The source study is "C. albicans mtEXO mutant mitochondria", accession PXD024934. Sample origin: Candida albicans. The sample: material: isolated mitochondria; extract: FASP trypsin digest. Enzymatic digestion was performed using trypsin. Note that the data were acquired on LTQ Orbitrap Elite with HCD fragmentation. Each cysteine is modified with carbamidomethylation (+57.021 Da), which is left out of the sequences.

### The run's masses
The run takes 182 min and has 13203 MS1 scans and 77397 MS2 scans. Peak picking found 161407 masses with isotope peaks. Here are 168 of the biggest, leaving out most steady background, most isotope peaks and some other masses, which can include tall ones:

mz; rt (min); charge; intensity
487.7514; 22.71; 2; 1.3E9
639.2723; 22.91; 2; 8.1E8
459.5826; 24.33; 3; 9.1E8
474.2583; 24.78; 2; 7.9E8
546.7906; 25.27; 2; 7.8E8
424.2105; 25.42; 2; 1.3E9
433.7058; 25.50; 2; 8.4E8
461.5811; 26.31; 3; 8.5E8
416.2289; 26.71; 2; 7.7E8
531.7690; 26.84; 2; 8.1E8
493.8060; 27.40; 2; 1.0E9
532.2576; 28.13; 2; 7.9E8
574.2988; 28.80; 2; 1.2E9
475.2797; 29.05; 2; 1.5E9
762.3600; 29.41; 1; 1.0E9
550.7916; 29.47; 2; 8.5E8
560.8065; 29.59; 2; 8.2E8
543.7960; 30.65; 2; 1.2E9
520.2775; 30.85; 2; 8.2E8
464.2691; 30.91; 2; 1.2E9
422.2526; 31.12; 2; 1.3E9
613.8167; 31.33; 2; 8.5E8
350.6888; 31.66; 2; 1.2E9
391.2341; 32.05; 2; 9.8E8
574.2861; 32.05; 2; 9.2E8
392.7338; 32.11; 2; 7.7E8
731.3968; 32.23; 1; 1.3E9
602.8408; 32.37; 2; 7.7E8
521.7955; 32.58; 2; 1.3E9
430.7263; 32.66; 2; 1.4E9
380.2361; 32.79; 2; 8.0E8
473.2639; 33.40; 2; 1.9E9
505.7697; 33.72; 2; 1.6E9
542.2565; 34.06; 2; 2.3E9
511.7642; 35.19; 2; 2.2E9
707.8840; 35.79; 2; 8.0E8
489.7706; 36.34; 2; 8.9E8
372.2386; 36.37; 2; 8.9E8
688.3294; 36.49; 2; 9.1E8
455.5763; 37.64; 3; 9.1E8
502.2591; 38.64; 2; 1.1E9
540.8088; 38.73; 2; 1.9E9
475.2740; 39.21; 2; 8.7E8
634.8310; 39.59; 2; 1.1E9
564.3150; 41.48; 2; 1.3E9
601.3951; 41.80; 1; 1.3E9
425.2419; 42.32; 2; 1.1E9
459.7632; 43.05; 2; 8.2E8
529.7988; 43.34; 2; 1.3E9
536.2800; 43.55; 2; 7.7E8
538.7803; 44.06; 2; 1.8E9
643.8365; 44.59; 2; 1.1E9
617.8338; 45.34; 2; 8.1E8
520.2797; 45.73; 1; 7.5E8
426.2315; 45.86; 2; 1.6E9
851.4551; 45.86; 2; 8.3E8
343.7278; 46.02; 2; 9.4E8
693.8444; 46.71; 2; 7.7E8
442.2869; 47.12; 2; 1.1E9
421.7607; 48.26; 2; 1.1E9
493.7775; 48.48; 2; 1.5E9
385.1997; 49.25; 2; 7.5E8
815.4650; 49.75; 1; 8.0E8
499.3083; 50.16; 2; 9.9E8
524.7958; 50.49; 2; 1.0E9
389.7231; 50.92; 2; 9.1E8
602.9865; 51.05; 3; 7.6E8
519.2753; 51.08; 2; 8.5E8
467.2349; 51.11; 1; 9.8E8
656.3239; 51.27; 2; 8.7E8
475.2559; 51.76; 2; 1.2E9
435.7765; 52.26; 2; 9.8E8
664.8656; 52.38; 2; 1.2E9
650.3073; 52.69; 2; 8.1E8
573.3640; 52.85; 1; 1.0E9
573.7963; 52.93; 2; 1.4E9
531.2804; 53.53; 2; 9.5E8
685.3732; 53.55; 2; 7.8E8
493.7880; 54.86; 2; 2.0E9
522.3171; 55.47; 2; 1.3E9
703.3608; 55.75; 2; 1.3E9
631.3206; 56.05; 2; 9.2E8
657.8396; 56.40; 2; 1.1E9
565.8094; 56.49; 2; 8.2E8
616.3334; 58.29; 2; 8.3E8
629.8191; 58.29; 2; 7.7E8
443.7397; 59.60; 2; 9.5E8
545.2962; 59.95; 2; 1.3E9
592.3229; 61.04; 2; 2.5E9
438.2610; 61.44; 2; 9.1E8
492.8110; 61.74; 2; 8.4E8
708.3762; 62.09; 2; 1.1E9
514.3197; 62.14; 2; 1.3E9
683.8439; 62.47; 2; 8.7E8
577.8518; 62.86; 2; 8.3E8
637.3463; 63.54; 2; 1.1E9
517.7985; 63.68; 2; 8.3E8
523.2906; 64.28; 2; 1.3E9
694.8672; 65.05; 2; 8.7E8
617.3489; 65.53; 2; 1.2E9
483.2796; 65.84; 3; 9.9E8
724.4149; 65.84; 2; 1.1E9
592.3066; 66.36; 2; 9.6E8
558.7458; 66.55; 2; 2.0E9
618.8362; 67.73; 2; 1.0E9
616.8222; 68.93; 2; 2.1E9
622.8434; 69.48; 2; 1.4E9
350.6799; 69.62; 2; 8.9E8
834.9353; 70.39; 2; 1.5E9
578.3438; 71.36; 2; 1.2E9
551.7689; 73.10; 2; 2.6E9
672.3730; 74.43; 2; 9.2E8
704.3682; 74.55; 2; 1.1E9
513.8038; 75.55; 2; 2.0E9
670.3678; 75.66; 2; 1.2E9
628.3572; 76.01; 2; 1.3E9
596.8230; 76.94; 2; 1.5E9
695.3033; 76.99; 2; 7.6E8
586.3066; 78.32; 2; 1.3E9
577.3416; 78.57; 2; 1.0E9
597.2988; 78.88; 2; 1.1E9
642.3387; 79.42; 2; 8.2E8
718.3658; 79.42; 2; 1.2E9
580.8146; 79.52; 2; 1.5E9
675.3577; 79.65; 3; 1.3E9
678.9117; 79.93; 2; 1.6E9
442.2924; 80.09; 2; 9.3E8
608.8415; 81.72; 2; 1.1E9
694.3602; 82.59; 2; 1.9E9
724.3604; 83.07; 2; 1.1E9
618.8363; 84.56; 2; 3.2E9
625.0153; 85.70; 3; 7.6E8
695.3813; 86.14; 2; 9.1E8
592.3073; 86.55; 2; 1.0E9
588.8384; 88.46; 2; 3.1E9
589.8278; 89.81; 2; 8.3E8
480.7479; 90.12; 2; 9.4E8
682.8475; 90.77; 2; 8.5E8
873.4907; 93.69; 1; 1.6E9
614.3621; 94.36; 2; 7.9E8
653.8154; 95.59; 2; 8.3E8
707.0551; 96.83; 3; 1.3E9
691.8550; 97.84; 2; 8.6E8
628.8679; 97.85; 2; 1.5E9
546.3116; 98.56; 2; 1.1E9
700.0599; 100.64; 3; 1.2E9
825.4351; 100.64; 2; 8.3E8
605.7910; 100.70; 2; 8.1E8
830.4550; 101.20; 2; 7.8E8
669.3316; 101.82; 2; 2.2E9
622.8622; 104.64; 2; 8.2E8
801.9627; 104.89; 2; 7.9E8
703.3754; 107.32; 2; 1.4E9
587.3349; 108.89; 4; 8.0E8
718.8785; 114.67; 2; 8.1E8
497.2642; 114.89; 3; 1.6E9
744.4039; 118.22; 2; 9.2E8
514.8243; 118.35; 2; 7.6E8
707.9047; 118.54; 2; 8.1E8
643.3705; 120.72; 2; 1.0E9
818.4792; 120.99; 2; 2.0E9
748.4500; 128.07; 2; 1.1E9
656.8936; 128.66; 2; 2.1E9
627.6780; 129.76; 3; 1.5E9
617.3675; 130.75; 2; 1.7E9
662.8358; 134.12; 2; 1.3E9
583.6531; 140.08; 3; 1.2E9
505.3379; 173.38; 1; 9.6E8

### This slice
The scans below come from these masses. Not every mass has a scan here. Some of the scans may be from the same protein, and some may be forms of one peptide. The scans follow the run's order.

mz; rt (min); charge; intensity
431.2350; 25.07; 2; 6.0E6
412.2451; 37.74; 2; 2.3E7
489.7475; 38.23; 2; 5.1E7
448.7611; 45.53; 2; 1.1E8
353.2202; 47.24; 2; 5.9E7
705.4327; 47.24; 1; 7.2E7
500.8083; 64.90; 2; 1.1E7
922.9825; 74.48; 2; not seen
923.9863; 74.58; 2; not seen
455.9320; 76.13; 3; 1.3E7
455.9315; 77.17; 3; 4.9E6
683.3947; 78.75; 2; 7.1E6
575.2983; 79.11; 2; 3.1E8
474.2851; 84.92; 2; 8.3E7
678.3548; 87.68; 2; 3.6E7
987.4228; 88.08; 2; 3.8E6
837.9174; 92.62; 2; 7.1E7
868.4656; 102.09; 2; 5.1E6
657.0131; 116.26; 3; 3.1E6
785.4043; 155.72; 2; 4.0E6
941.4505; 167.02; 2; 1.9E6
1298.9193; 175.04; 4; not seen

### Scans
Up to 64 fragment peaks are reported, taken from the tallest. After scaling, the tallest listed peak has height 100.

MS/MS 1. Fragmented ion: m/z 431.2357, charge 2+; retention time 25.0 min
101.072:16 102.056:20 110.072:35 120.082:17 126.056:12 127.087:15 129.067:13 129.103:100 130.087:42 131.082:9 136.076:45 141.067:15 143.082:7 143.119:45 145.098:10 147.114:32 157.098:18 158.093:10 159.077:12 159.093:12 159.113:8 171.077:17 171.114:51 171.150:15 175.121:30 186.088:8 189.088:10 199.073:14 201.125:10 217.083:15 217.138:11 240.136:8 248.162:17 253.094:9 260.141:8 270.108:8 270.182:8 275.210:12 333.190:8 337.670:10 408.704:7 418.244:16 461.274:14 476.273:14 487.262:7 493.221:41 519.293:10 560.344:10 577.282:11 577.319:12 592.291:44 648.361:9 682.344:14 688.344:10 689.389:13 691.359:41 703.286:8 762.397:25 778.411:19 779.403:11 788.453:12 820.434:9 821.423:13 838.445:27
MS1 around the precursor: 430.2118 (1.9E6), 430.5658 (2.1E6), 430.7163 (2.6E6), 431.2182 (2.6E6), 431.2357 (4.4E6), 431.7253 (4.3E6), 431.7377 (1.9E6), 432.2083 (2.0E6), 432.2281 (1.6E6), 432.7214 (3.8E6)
Candidates:
  VAVVCSAR | near certain
Protein: Aspartokinase (HOM3, A0A1D8PMB8)
Fragment annotation: a2 143.119; y1-NH3 158.093; b2 171.114; y1 175.121; b3 270.182; y3 333.190; y6-NH3++ 337.670; y4 493.221; y5 592.291; y6 691.359; y7 762.397

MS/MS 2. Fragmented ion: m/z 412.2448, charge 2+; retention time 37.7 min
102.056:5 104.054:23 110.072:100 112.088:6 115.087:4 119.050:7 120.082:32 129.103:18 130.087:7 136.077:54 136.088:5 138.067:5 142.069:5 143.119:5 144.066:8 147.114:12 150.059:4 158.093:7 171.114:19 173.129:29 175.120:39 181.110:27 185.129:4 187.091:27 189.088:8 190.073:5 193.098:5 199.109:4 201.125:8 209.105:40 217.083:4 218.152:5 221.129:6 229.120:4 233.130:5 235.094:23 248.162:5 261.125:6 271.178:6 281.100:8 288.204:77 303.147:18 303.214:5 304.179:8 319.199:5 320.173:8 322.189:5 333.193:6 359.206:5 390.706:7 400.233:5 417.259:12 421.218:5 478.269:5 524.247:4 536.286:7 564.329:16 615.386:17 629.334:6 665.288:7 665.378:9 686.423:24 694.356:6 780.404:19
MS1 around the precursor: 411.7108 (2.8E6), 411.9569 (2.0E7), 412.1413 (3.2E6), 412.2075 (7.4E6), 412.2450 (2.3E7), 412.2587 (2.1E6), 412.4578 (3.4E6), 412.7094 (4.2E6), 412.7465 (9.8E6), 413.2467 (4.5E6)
Candidates:
  HALVDLR | near certain
Protein: Aspartokinase (HOM3, A0A1D8PMB8)
Fragment annotation: imm(H) 110.072; imm(R-NH3) 112.088; y1-NH3 158.093; y1 175.120; a2 181.110; int AL 185.129; int DL-CO 201.125; b2 209.105; int DL 229.120; y2-NH3 271.178; y2 288.204; b3-H2O 304.179; b3 322.189; b5 536.286; y5 615.386; y6 686.423
Looks chimeric with: YRETDSIDTFNKR (4+, m/z 411.96): y2 303.214; b2 320.173; y3 417.259; y4 564.329; b5 665.288; y5 665.378; y6 780.404

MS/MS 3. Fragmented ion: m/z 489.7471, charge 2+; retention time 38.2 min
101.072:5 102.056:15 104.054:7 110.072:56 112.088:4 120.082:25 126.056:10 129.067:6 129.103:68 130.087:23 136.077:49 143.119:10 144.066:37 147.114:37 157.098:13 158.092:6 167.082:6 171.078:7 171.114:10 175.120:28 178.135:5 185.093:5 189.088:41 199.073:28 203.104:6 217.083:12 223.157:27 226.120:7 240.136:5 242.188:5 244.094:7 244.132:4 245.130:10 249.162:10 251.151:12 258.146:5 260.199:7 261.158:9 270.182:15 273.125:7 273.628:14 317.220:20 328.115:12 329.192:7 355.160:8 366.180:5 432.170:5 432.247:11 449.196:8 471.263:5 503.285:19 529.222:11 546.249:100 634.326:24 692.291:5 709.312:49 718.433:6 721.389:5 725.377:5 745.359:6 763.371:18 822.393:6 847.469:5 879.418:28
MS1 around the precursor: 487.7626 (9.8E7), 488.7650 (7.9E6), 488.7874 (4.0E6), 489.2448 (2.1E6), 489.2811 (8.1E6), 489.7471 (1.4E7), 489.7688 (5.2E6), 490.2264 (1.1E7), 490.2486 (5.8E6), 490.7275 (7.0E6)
Candidates:
  VGIYPNCR | near certain
Protein: Small ribosomal subunit protein uS13m (CAALFM_CR08400CA, Q5A357)
Fragment annotation: imm(R-NH3) 112.088; a2 129.103; imm(Y) 136.077; int GI-CO 143.119; b2 157.098; y1-NH3 158.092; int GI 171.114; y1 175.120; a3 242.188; b3 270.182; y4++ 273.628; y5++ 355.160; y3-NH3 432.170; y3 449.196; y4-NH3 529.222; y4 546.249; y5-NH3 692.291; y5 709.312; y6 822.393; y7 879.418
Looks chimeric with: DTEMADGLK (2+, m/z 490.23): y1 147.114; b2 217.083; y2 260.199; y3 317.220; y4 432.247; y5 503.285; y6 634.326; y7 763.371

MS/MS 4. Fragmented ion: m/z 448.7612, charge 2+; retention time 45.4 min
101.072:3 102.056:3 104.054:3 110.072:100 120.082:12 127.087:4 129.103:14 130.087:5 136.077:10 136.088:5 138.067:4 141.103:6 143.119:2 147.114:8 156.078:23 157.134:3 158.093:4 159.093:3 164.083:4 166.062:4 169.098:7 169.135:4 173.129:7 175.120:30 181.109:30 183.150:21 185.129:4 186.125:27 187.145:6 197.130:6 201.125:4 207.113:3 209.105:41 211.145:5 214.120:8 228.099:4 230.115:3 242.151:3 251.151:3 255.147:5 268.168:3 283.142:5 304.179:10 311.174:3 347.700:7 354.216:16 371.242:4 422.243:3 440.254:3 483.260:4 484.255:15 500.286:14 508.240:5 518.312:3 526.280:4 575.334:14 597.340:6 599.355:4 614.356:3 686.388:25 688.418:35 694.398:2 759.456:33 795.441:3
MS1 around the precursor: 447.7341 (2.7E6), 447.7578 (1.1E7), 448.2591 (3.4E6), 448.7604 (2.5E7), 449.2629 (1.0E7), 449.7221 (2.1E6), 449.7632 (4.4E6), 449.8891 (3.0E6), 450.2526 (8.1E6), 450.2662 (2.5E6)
Candidates:
  HALGFPVR | near certain
Protein: Small ribosomal subunit protein uS13m (CAALFM_CR08400CA, Q5A357)
Fragment annotation: imm(H) 110.072; imm(F) 120.082; int AL-CO 157.134; y1-NH3 158.093; int PV-CO 169.135; y1 175.120; a2 181.109; int AL 185.129; int PV 197.130; b2 209.105; int ALG 242.151; b3-H2O 304.179; y3-NH3 354.216; y3 371.242; y4 518.312; b5 526.280; y5 575.334; y6 688.418; y7 759.456

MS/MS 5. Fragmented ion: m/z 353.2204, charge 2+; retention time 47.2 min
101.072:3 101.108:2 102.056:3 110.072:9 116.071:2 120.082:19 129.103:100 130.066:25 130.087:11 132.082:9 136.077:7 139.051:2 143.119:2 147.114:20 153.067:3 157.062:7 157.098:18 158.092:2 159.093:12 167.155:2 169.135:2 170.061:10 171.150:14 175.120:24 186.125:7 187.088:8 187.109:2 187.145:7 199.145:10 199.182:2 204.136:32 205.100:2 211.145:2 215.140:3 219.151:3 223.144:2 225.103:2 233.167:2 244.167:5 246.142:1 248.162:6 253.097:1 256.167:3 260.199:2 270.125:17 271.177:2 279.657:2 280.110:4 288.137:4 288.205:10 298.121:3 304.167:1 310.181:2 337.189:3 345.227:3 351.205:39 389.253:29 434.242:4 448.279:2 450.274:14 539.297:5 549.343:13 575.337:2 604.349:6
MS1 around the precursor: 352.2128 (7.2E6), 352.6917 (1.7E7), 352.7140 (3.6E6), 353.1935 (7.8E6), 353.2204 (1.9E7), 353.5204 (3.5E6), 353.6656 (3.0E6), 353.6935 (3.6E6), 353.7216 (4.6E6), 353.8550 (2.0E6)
Candidates:
  GVVVFGK | near certain
Protein: Small ribosomal subunit protein uS13m (CAALFM_CR08400CA, Q5A357)
Fragment annotation: imm(K) 101.108; imm(F) 120.082; a2 129.103; y1-NH3 130.087; y1 147.114; b2 157.098; int VV-CO 171.150; y2-H2O 186.125; y2-NH3 187.109; int VV 199.145; y2 204.136; int FG 205.100; b3 256.167; int VFG 304.167; y3 351.205; y4 450.274; y5 549.343

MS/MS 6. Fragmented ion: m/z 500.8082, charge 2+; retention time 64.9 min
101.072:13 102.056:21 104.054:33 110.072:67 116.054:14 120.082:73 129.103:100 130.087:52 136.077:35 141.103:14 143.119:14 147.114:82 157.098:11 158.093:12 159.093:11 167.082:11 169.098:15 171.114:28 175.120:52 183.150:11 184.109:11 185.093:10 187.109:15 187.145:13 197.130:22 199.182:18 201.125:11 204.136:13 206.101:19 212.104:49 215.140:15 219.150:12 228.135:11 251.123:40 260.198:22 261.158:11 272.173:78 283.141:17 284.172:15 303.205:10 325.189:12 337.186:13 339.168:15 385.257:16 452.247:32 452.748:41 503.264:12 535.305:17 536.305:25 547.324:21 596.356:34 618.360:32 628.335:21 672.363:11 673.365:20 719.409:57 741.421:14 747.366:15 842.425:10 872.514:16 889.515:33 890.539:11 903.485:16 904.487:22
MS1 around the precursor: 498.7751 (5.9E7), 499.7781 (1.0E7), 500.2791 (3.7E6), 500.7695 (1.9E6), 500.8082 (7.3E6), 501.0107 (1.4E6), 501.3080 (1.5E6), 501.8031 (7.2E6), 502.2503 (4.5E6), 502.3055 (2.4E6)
Candidates:
  KGDVIDILK | very likely
Protein: SH3 domain-containing protein (CAALFM_C204850CA, A0A1D8PH89)
Fragment annotation: y1-H2O 129.103; y1-NH3 130.087; y1 147.114; b2-NH3 169.098; y2 260.198; b3-H2O 283.141; b6 628.335; b7 741.421; y8 872.514
Looks chimeric with: IGITASALTR (2+, m/z 501.80): b2 171.114; y1 175.120; y5 547.324; y6 618.360; y7 719.409; y9 889.515

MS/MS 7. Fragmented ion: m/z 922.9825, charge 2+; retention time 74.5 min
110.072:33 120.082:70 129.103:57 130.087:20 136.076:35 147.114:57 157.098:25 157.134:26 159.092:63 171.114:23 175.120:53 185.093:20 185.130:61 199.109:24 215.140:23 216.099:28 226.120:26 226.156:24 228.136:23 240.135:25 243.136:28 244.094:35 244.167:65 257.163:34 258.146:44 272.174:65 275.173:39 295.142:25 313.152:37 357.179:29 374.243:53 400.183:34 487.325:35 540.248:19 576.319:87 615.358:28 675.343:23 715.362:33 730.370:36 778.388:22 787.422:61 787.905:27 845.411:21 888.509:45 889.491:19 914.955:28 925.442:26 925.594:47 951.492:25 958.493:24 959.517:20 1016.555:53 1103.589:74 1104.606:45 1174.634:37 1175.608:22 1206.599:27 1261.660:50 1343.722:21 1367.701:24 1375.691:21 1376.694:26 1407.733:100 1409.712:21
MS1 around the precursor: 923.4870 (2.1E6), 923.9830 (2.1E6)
Candidates:
  LASPTNSASGATGGWIVQK | near certain
Protein: Aspartokinase (HOM3, A0A1D8PMB8)
Fragment annotation: y1-H2O 129.103; y1-NH3 130.087; y1 147.114; a2 157.134; imm(W) 159.092; b2 185.130; int ASG 216.099; a3 244.167; y2-H2O 257.163; y2-NH3 258.146; y2 275.173; int PTN-H2O 295.142; int PTN 313.152; int ASPT 357.179; y3 374.243; int SPTN 400.183; y4 487.325; y15-NH3++ 730.370; y16-H2O++ 778.388; y8 888.509; y10 1016.555; y11 1103.589; y12 1174.634; y13 1261.660; y14 1375.691; y14 M+1 1376.694

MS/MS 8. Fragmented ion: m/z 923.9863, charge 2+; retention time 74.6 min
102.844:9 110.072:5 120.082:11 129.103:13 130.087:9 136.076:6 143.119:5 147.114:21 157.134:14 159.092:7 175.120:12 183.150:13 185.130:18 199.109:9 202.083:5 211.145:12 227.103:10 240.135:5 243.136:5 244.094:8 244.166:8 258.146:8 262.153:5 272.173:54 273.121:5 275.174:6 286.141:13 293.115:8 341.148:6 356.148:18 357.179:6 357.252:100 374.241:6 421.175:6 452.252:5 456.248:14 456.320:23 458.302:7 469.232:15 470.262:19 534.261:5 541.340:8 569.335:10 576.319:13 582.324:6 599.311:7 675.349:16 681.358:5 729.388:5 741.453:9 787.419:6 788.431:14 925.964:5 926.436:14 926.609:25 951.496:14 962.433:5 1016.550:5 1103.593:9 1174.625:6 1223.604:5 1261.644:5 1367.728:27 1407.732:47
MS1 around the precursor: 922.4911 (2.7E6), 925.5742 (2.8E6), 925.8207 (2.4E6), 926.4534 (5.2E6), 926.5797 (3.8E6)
Candidates:
  LASPTNSASGATGGWIVQK selected as M+2 | near certain
Protein: Aspartokinase (HOM3, A0A1D8PMB8)
Fragment annotation: y1-H2O 129.103; y1-NH3 130.087; y1 147.114; a2 157.134; imm(W) 159.092; b2 185.130; a3 244.166; y2-NH3 258.146; y2 275.174; y3 374.241; b5-H2O 452.252; b5 470.262; y10 1016.550; y11 1103.593; y12 1174.625; y13 1261.644

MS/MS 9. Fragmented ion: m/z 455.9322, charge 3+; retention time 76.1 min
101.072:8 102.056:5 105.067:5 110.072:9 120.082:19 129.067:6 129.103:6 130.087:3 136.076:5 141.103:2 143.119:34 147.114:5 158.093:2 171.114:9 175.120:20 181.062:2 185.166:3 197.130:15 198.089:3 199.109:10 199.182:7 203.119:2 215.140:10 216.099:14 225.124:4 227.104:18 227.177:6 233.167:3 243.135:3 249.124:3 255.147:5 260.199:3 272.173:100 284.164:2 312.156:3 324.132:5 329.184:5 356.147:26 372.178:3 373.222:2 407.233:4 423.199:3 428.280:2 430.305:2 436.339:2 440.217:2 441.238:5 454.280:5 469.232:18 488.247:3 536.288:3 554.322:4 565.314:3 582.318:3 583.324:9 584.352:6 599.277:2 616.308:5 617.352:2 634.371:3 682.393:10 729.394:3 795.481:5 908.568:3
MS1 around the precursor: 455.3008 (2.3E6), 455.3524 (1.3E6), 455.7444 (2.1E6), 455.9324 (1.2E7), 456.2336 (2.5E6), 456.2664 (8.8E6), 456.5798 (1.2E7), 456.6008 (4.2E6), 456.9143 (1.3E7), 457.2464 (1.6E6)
Candidates:
  EISQLLVEGHLK | near certain
Protein: Small ribosomal subunit protein uS13m (CAALFM_CR08400CA, Q5A357)
Fragment annotation: imm(Q) 101.072; a1 102.056; imm(H) 110.072; y1-H2O 129.103; y1-NH3 130.087; y1 147.114; a2 215.140; b2-H2O 225.124; b2 243.135; y2 260.199; b3-H2O 312.156; b4-H2O 440.217; y4 454.280; y5-H2O 565.314; y5 583.324; y6 682.393; y7 795.481; y8 908.568

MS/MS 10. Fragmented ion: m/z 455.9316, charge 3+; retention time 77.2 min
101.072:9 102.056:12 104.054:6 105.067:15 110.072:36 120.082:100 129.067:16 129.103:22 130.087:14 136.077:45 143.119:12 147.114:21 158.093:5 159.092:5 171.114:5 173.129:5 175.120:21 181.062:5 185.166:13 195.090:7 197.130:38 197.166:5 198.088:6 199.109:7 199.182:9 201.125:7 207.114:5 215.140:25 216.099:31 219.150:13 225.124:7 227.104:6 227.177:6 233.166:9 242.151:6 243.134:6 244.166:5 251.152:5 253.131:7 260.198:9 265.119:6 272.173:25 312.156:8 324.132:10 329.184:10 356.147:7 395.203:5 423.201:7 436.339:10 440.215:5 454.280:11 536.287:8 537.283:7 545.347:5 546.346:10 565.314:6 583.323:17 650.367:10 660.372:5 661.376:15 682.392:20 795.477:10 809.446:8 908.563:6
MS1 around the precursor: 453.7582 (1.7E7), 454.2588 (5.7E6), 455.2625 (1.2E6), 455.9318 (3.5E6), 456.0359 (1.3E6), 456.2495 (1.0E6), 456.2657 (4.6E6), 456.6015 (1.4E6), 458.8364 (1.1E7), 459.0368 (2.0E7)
Same precursor as scan 9. The peaks in common include scan 9's b2, y1, y2, y4, y5, y6, y7 and y8.
Candidates:
  EISQLLVEGHLK | near certain
Protein: Small ribosomal subunit protein uS13m (CAALFM_CR08400CA, Q5A357)
Fragment annotation: imm(Q) 101.072; a1 102.056; imm(H) 110.072; y1-H2O 129.103; y1-NH3 130.087; y1 147.114; a2 215.140; b2-H2O 225.124; b2 243.134; y2 260.198; b3-H2O 312.156; int EGH 324.132; int ISQ 329.184; int VEGH 423.201; b4-H2O 440.215; y4 454.280; y5-H2O 565.314; y5 583.323; y6 682.392; y7 795.477; y8 908.563

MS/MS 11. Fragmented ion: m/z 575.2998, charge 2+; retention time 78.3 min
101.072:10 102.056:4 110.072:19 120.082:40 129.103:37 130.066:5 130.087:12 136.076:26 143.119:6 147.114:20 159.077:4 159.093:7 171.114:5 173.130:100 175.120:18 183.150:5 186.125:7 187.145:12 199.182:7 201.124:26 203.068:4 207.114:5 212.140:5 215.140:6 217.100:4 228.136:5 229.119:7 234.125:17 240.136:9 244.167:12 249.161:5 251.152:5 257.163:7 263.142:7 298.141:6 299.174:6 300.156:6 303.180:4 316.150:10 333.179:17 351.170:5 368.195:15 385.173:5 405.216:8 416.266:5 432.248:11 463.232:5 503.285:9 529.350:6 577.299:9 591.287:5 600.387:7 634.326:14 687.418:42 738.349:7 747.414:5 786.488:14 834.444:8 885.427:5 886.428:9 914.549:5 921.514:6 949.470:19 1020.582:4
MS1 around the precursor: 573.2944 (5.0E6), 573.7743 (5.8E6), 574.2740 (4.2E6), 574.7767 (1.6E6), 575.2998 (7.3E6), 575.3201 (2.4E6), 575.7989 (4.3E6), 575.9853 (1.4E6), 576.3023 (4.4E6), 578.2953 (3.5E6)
Candidates:
  SLDSIMAVGEK | near certain
Protein: Aspartokinase (HOM3, A0A1D8PMB8)
Fragment annotation: imm(E) 102.056; y1-H2O 129.103; y1-NH3 130.087; y1 147.114; a2 173.130; b2 201.124; int AVG 228.136; b3-H2O 298.141; b3 316.150; y3 333.179; b4-H2O 385.173; y4 432.248; y5 503.285; y6 634.326; y7 747.414; y8 834.444; y9 949.470

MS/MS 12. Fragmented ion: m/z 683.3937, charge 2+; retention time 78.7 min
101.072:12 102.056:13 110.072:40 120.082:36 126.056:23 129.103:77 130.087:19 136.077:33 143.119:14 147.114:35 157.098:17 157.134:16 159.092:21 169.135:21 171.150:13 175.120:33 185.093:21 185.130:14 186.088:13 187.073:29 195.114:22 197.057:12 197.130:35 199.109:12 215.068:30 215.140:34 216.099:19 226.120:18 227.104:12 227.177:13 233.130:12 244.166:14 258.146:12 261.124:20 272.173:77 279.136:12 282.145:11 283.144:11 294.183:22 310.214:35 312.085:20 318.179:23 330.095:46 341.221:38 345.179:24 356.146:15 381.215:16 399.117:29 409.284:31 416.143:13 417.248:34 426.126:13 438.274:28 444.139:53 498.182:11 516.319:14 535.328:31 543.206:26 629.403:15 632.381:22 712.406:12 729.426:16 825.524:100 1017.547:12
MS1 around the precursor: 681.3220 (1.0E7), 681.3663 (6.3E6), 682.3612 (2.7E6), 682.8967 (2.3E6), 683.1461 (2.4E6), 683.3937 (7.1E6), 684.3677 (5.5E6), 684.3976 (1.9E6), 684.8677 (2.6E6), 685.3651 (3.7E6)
Candidates:
  EISQLLVEGHLK | toss-up
Protein: Small ribosomal subunit protein uS13m (CAALFM_CR08400CA, Q5A357), if the peptide is right
Fragment annotation: imm(Q) 101.072; a1 102.056; imm(H) 110.072; y1-H2O 129.103; y1-NH3 130.087; y1 147.114; a2 215.140

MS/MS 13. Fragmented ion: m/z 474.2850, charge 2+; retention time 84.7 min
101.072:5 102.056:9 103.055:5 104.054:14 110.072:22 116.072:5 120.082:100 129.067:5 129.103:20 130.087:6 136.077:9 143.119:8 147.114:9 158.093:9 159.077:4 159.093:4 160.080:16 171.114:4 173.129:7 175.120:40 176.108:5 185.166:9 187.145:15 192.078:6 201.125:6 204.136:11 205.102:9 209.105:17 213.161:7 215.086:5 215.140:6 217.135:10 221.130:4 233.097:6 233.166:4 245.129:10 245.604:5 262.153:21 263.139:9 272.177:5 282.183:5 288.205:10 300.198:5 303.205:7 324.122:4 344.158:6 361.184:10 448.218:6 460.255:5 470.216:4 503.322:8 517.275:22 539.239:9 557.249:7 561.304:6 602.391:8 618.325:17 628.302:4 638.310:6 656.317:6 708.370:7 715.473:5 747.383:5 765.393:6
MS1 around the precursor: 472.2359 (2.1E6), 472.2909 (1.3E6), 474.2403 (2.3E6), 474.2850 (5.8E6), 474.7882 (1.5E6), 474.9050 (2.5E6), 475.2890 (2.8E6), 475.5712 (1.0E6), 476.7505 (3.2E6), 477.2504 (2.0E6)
Candidates:
  MTIVSLVGK | very likely
Protein: Aspartokinase (HOM3, A0A1D8PMB8)
Fragment annotation: imm(M) 104.054; y1-H2O 129.103; y1-NH3 130.087; y1 147.114; y2 204.136; a2 205.102; b2-H2O 215.086; b2 233.097; y3 303.205; y5 503.322; y6 602.391; y7 715.473

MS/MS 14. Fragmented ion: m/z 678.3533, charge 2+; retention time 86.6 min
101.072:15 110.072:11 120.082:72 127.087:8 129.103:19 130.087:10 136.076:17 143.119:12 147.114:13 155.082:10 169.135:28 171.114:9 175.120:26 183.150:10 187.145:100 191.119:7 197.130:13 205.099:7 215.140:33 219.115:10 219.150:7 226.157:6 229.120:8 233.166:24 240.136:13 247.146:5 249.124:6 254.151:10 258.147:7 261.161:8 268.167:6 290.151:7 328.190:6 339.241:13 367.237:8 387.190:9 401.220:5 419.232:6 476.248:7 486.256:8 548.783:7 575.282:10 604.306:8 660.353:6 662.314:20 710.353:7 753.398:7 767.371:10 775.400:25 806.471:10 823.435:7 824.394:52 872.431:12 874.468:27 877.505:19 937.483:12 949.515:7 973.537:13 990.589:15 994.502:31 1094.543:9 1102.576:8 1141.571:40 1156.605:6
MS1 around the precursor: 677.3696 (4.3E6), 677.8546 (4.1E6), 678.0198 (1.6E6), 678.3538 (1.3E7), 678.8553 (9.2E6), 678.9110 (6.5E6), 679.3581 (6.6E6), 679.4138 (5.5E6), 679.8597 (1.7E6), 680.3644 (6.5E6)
Candidates:
  TIFGIGYQTAER | near certain
Protein: Small ribosomal subunit protein uS13m (CAALFM_CR08400CA, Q5A357)
Fragment annotation: imm(Q) 101.072; imm(F) 120.082; imm(Y) 136.076; int GI-CO 143.119; int GI 171.114; y1 175.120; a2 187.145; b2-H2O 197.130; int FG 205.099; b2 215.140; int IF-CO 233.166; int IF 261.161; b4-H2O 401.220; b4 419.232; y4 476.248; y5 604.306; y6 767.371; y7 824.394; y8 937.483; y9 994.502; y10 1141.571

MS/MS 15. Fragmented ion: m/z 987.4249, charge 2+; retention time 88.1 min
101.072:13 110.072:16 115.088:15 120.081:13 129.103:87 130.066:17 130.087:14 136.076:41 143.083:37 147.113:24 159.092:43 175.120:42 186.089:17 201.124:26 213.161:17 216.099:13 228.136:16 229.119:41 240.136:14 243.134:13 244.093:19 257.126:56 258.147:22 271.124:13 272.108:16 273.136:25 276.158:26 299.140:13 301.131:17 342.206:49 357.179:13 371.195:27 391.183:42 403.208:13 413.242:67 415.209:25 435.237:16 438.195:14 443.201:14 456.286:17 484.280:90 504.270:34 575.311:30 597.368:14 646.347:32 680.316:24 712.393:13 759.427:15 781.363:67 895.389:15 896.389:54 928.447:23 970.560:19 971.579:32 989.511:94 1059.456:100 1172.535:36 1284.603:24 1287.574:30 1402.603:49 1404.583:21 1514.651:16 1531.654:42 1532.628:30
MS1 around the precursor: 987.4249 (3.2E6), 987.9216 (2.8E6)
Candidates:
  AANWEDDIYDTNYNNR | near certain
Protein: SH3 domain-containing protein (CAALFM_C204850CA, A0A1D8PH89)
Fragment annotation: a2 115.088; imm(Y) 136.076; b2 143.083; imm(W) 159.092; y1 175.120; b3 257.126; y3 403.208; y5 680.316; y6 781.363; y7 896.389; y8 1059.456; y9 1172.535; y10 1287.574; y11 1402.603

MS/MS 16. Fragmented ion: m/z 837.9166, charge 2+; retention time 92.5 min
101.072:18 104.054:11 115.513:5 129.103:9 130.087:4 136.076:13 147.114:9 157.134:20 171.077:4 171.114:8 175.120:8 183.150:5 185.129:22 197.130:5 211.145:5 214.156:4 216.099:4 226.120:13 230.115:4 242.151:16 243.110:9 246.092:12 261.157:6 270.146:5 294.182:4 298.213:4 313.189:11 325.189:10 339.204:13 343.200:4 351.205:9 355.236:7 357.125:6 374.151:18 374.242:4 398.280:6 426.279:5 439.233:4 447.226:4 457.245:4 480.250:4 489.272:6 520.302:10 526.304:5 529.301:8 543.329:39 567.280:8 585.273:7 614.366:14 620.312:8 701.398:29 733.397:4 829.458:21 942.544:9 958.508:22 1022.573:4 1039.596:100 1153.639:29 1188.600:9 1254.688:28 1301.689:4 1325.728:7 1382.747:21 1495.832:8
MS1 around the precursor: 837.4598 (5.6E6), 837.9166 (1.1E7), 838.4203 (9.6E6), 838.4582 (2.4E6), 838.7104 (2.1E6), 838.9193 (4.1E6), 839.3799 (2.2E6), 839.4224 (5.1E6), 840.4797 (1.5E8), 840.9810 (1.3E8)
Candidates:
  MNQLTEPQIMDLNK | near certain
Protein: Small ribosomal subunit protein uS13m (CAALFM_CR08400CA, Q5A357)
Fragment annotation: imm(Q) 101.072; imm(M) 104.054; y1-H2O 129.103; y1-NH3 130.087; y1 147.114; b2 246.092; y2 261.157; b3-NH3 357.125; b3 374.151; y3 374.242; y4 489.272; y5 620.312; y6 733.397; y8 958.508; y10 1188.600; y11 1301.689

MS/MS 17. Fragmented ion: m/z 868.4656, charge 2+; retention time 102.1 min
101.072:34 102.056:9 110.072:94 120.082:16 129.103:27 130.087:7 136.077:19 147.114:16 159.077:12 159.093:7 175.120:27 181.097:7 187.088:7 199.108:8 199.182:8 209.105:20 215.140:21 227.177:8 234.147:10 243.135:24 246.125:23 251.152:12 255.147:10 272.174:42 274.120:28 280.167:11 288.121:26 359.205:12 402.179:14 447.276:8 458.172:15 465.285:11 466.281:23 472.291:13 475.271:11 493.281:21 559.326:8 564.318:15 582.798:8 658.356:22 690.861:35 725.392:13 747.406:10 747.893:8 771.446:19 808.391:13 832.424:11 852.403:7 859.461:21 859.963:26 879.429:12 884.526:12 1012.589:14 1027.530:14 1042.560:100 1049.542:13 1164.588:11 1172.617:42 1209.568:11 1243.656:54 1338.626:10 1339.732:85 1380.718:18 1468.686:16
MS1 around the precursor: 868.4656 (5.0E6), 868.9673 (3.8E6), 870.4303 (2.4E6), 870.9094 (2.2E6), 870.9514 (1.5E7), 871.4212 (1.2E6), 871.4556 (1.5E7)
Candidates:
  ELLHACQIIGEISPR | near certain
Protein: Aspartokinase (HOM3, A0A1D8PMB8)
Fragment annotation: imm(Q) 101.072; a1 102.056; imm(H) 110.072; y1 175.120; int LL-CO 199.182; int HA 209.105; a2 215.140; int LL 227.177; b2 243.135; int LH 251.152; y2-NH3 255.147; y2 272.174; y3 359.205; a4 465.285; y4 472.291; b4-H2O 475.271; b4 493.281; b5 564.318; y6 658.356; y12++ 690.861; y13++ 747.406; y7 771.446; b7 852.403; p-H2O++ 859.461; p-H2O++ M+1 859.963; y8 884.526; y9 1012.589; y10 1172.617; y11 1243.656; y12 1380.718

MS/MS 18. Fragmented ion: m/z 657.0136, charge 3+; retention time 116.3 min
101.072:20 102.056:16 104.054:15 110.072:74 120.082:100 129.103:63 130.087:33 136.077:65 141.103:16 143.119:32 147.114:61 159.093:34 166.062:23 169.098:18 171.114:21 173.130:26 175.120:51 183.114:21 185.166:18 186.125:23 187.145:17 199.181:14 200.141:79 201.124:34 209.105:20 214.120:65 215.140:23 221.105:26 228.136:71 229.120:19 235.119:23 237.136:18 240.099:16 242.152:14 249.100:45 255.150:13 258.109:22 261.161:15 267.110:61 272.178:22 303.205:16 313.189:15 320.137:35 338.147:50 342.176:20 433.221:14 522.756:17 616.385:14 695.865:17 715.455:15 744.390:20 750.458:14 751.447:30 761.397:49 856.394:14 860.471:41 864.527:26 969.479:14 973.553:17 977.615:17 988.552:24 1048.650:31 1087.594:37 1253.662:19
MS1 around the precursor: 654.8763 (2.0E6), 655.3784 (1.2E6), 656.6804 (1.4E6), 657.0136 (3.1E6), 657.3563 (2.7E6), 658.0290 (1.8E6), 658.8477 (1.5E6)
Candidates:
  NILAGQVDIPPACEALMR selected as M+1 | long shot
Protein: SH3 domain-containing protein (CAALFM_C204850CA, A0A1D8PH89), if the peptide is right
Fragment annotation: imm(Q) 101.072; imm(E) 102.056; imm(M) 104.054; y1 175.120; a2 200.141; b2 228.136; y9++ 522.756

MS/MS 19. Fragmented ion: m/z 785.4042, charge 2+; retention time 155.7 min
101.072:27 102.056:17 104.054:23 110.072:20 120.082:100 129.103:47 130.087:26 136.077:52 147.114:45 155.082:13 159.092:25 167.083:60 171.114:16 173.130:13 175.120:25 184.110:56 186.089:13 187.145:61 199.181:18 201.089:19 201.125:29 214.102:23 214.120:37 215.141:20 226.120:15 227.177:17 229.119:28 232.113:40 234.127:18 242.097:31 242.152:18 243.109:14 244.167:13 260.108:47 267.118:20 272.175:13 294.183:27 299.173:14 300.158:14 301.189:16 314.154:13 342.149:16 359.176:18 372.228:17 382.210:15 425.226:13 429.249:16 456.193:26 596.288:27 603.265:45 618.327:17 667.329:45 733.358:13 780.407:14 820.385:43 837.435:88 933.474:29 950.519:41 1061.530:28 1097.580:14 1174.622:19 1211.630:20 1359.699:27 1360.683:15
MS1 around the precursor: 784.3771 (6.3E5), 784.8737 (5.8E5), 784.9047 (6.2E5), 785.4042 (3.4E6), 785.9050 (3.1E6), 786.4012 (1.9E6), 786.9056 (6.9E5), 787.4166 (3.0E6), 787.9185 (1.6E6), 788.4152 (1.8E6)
Candidates:
  QMVNFIGIAGNMFK | near certain
Protein: Aspartokinase (HOM3, A0A1D8PMB8)
Fragment annotation: a1 101.072; imm(M) 104.054; imm(F) 120.082; y1-H2O 129.103; y1-NH3 130.087; y1 147.114; int IG 171.114; int VN 214.120; a2 232.113; b2-H2O 242.097; int GIA 242.152; int AGN 243.109; b2 260.108; y2 294.183; int GIAG 299.173; b3-NH3 342.149; b3 359.176; y3 425.226; b4-NH3 456.193; y5 596.288; b5-NH3 603.265; y6 667.329; y7 780.407; y8 837.435; y9 950.519; y10 1097.580; y11 1211.630

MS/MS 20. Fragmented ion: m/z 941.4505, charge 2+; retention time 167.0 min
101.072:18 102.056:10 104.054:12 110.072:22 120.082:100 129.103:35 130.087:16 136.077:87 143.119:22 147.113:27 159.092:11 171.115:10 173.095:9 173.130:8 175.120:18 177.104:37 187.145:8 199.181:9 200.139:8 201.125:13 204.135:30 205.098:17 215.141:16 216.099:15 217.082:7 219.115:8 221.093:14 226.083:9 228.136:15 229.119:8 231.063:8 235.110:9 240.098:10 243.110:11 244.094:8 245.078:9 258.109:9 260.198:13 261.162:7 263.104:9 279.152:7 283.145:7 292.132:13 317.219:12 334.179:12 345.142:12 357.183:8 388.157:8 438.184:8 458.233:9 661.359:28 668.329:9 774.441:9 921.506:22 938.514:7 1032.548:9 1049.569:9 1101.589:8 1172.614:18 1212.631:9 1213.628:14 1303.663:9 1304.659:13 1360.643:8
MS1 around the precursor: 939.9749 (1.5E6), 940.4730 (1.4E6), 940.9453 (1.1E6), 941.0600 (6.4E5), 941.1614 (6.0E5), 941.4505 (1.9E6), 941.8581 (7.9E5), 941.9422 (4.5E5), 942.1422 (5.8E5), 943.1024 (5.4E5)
Candidates:
  GFDDSFYQFLSQEIGK selected as M+1 | near certain
Protein: Aspartokinase (HOM3, A0A1D8PMB8)
Fragment annotation: imm(Q) 101.072; imm(E) 102.056; imm(F) 120.082; y1-H2O 129.103; y1-NH3 130.087; imm(Y) 136.077; int IG-CO 143.119; y1 147.113; int IG 171.115; int LS-CO 173.130; a2 177.104; int LS 201.125; y2 204.135; b2 205.098; int SQ 216.099; int DD 231.063; int SF 235.110; int QE-H2O 240.098; int QE 258.109; int FL 261.162; int FD 263.104; a3 292.132; y3 317.219; int SQE 345.142; y6 661.359; y7 774.441; y8 921.506; y9-NH3 1032.548; y9 1049.569; y10 1212.631; y10 M+1 1213.628

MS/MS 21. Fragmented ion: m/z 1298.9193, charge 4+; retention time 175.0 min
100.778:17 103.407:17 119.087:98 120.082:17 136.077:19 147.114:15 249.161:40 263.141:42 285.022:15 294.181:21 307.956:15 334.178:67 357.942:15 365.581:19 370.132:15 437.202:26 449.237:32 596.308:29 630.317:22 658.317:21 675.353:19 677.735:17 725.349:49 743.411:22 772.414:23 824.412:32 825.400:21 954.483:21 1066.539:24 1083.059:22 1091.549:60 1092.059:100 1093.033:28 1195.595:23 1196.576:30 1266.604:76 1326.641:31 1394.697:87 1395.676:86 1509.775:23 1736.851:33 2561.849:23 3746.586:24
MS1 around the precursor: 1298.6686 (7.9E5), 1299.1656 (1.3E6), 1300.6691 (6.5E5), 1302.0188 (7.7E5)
Candidates: not identified

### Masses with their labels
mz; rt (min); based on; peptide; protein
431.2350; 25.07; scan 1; VAVVCSAR; HOM3
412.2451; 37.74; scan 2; HALVDLR; HOM3
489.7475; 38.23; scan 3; VGIYPNCR; Small ribosomal subunit protein uS13m (Q5A357)
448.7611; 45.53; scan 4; HALGFPVR; Small ribosomal subunit protein uS13m (Q5A357)
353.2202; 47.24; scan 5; GVVVFGK; Small ribosomal subunit protein uS13m (Q5A357)
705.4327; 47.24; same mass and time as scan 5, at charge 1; GVVVFGK; Small ribosomal subunit protein uS13m (Q5A357)
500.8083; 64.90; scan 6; KGDVIDILK; SH3 domain-containing protein (A0A1D8PH89)
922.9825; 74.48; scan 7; LASPTNSASGATGGWIVQK; HOM3
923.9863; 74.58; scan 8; LASPTNSASGATGGWIVQK selected as M+2; HOM3
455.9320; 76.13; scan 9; EISQLLVEGHLK; Small ribosomal subunit protein uS13m (Q5A357)
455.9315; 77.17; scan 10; EISQLLVEGHLK; Small ribosomal subunit protein uS13m (Q5A357)
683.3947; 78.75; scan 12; EISQLLVEGHLK (uncertain); Small ribosomal subunit protein uS13m (Q5A357), if the peptide is right
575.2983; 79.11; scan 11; SLDSIMAVGEK; HOM3
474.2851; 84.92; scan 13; MTIVSLVGK; HOM3
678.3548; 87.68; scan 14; TIFGIGYQTAER; Small ribosomal subunit protein uS13m (Q5A357)
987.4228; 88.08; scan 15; AANWEDDIYDTNYNNR; SH3 domain-containing protein (A0A1D8PH89)
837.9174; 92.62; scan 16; MNQLTEPQIMDLNK; Small ribosomal subunit protein uS13m (Q5A357)
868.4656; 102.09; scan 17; ELLHACQIIGEISPR; HOM3
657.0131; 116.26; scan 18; NILAGQVDIPPACEALMR selected as M+1 (only a guess); SH3 domain-containing protein (A0A1D8PH89), if the peptide is right
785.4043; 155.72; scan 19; QMVNFIGIAGNMFK; HOM3
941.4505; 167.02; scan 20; GFDDSFYQFLSQEIGK selected as M+1; HOM3
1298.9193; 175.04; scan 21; unknown; -

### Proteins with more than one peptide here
- Scans 1, 2, 7, 8, 11, 13, 17, 19 and 20: 8 peptides of Aspartokinase (HOM3, A0A1D8PMB8). These scans cover residues 20-38, 65-72, 138-163, 198-213, 441-447 and 458-480 of its 544 residues.
- Scans 3, 4, 5, 9, 10, 14 and 16: 6 peptides of Small ribosomal subunit protein uS13m (CAALFM_CR08400CA, Q5A357). These scans cover residues 2-8, 23-34, 39-72 and 93-100 of its 122 residues. Scan 12 may belong here too.
- Scans 6 and 15: 2 peptides of SH3 domain-containing protein (CAALFM_C204850CA, A0A1D8PH89). These scans cover residues 312-327 and 406-414 of its 442 residues. Scan 18 may belong here too.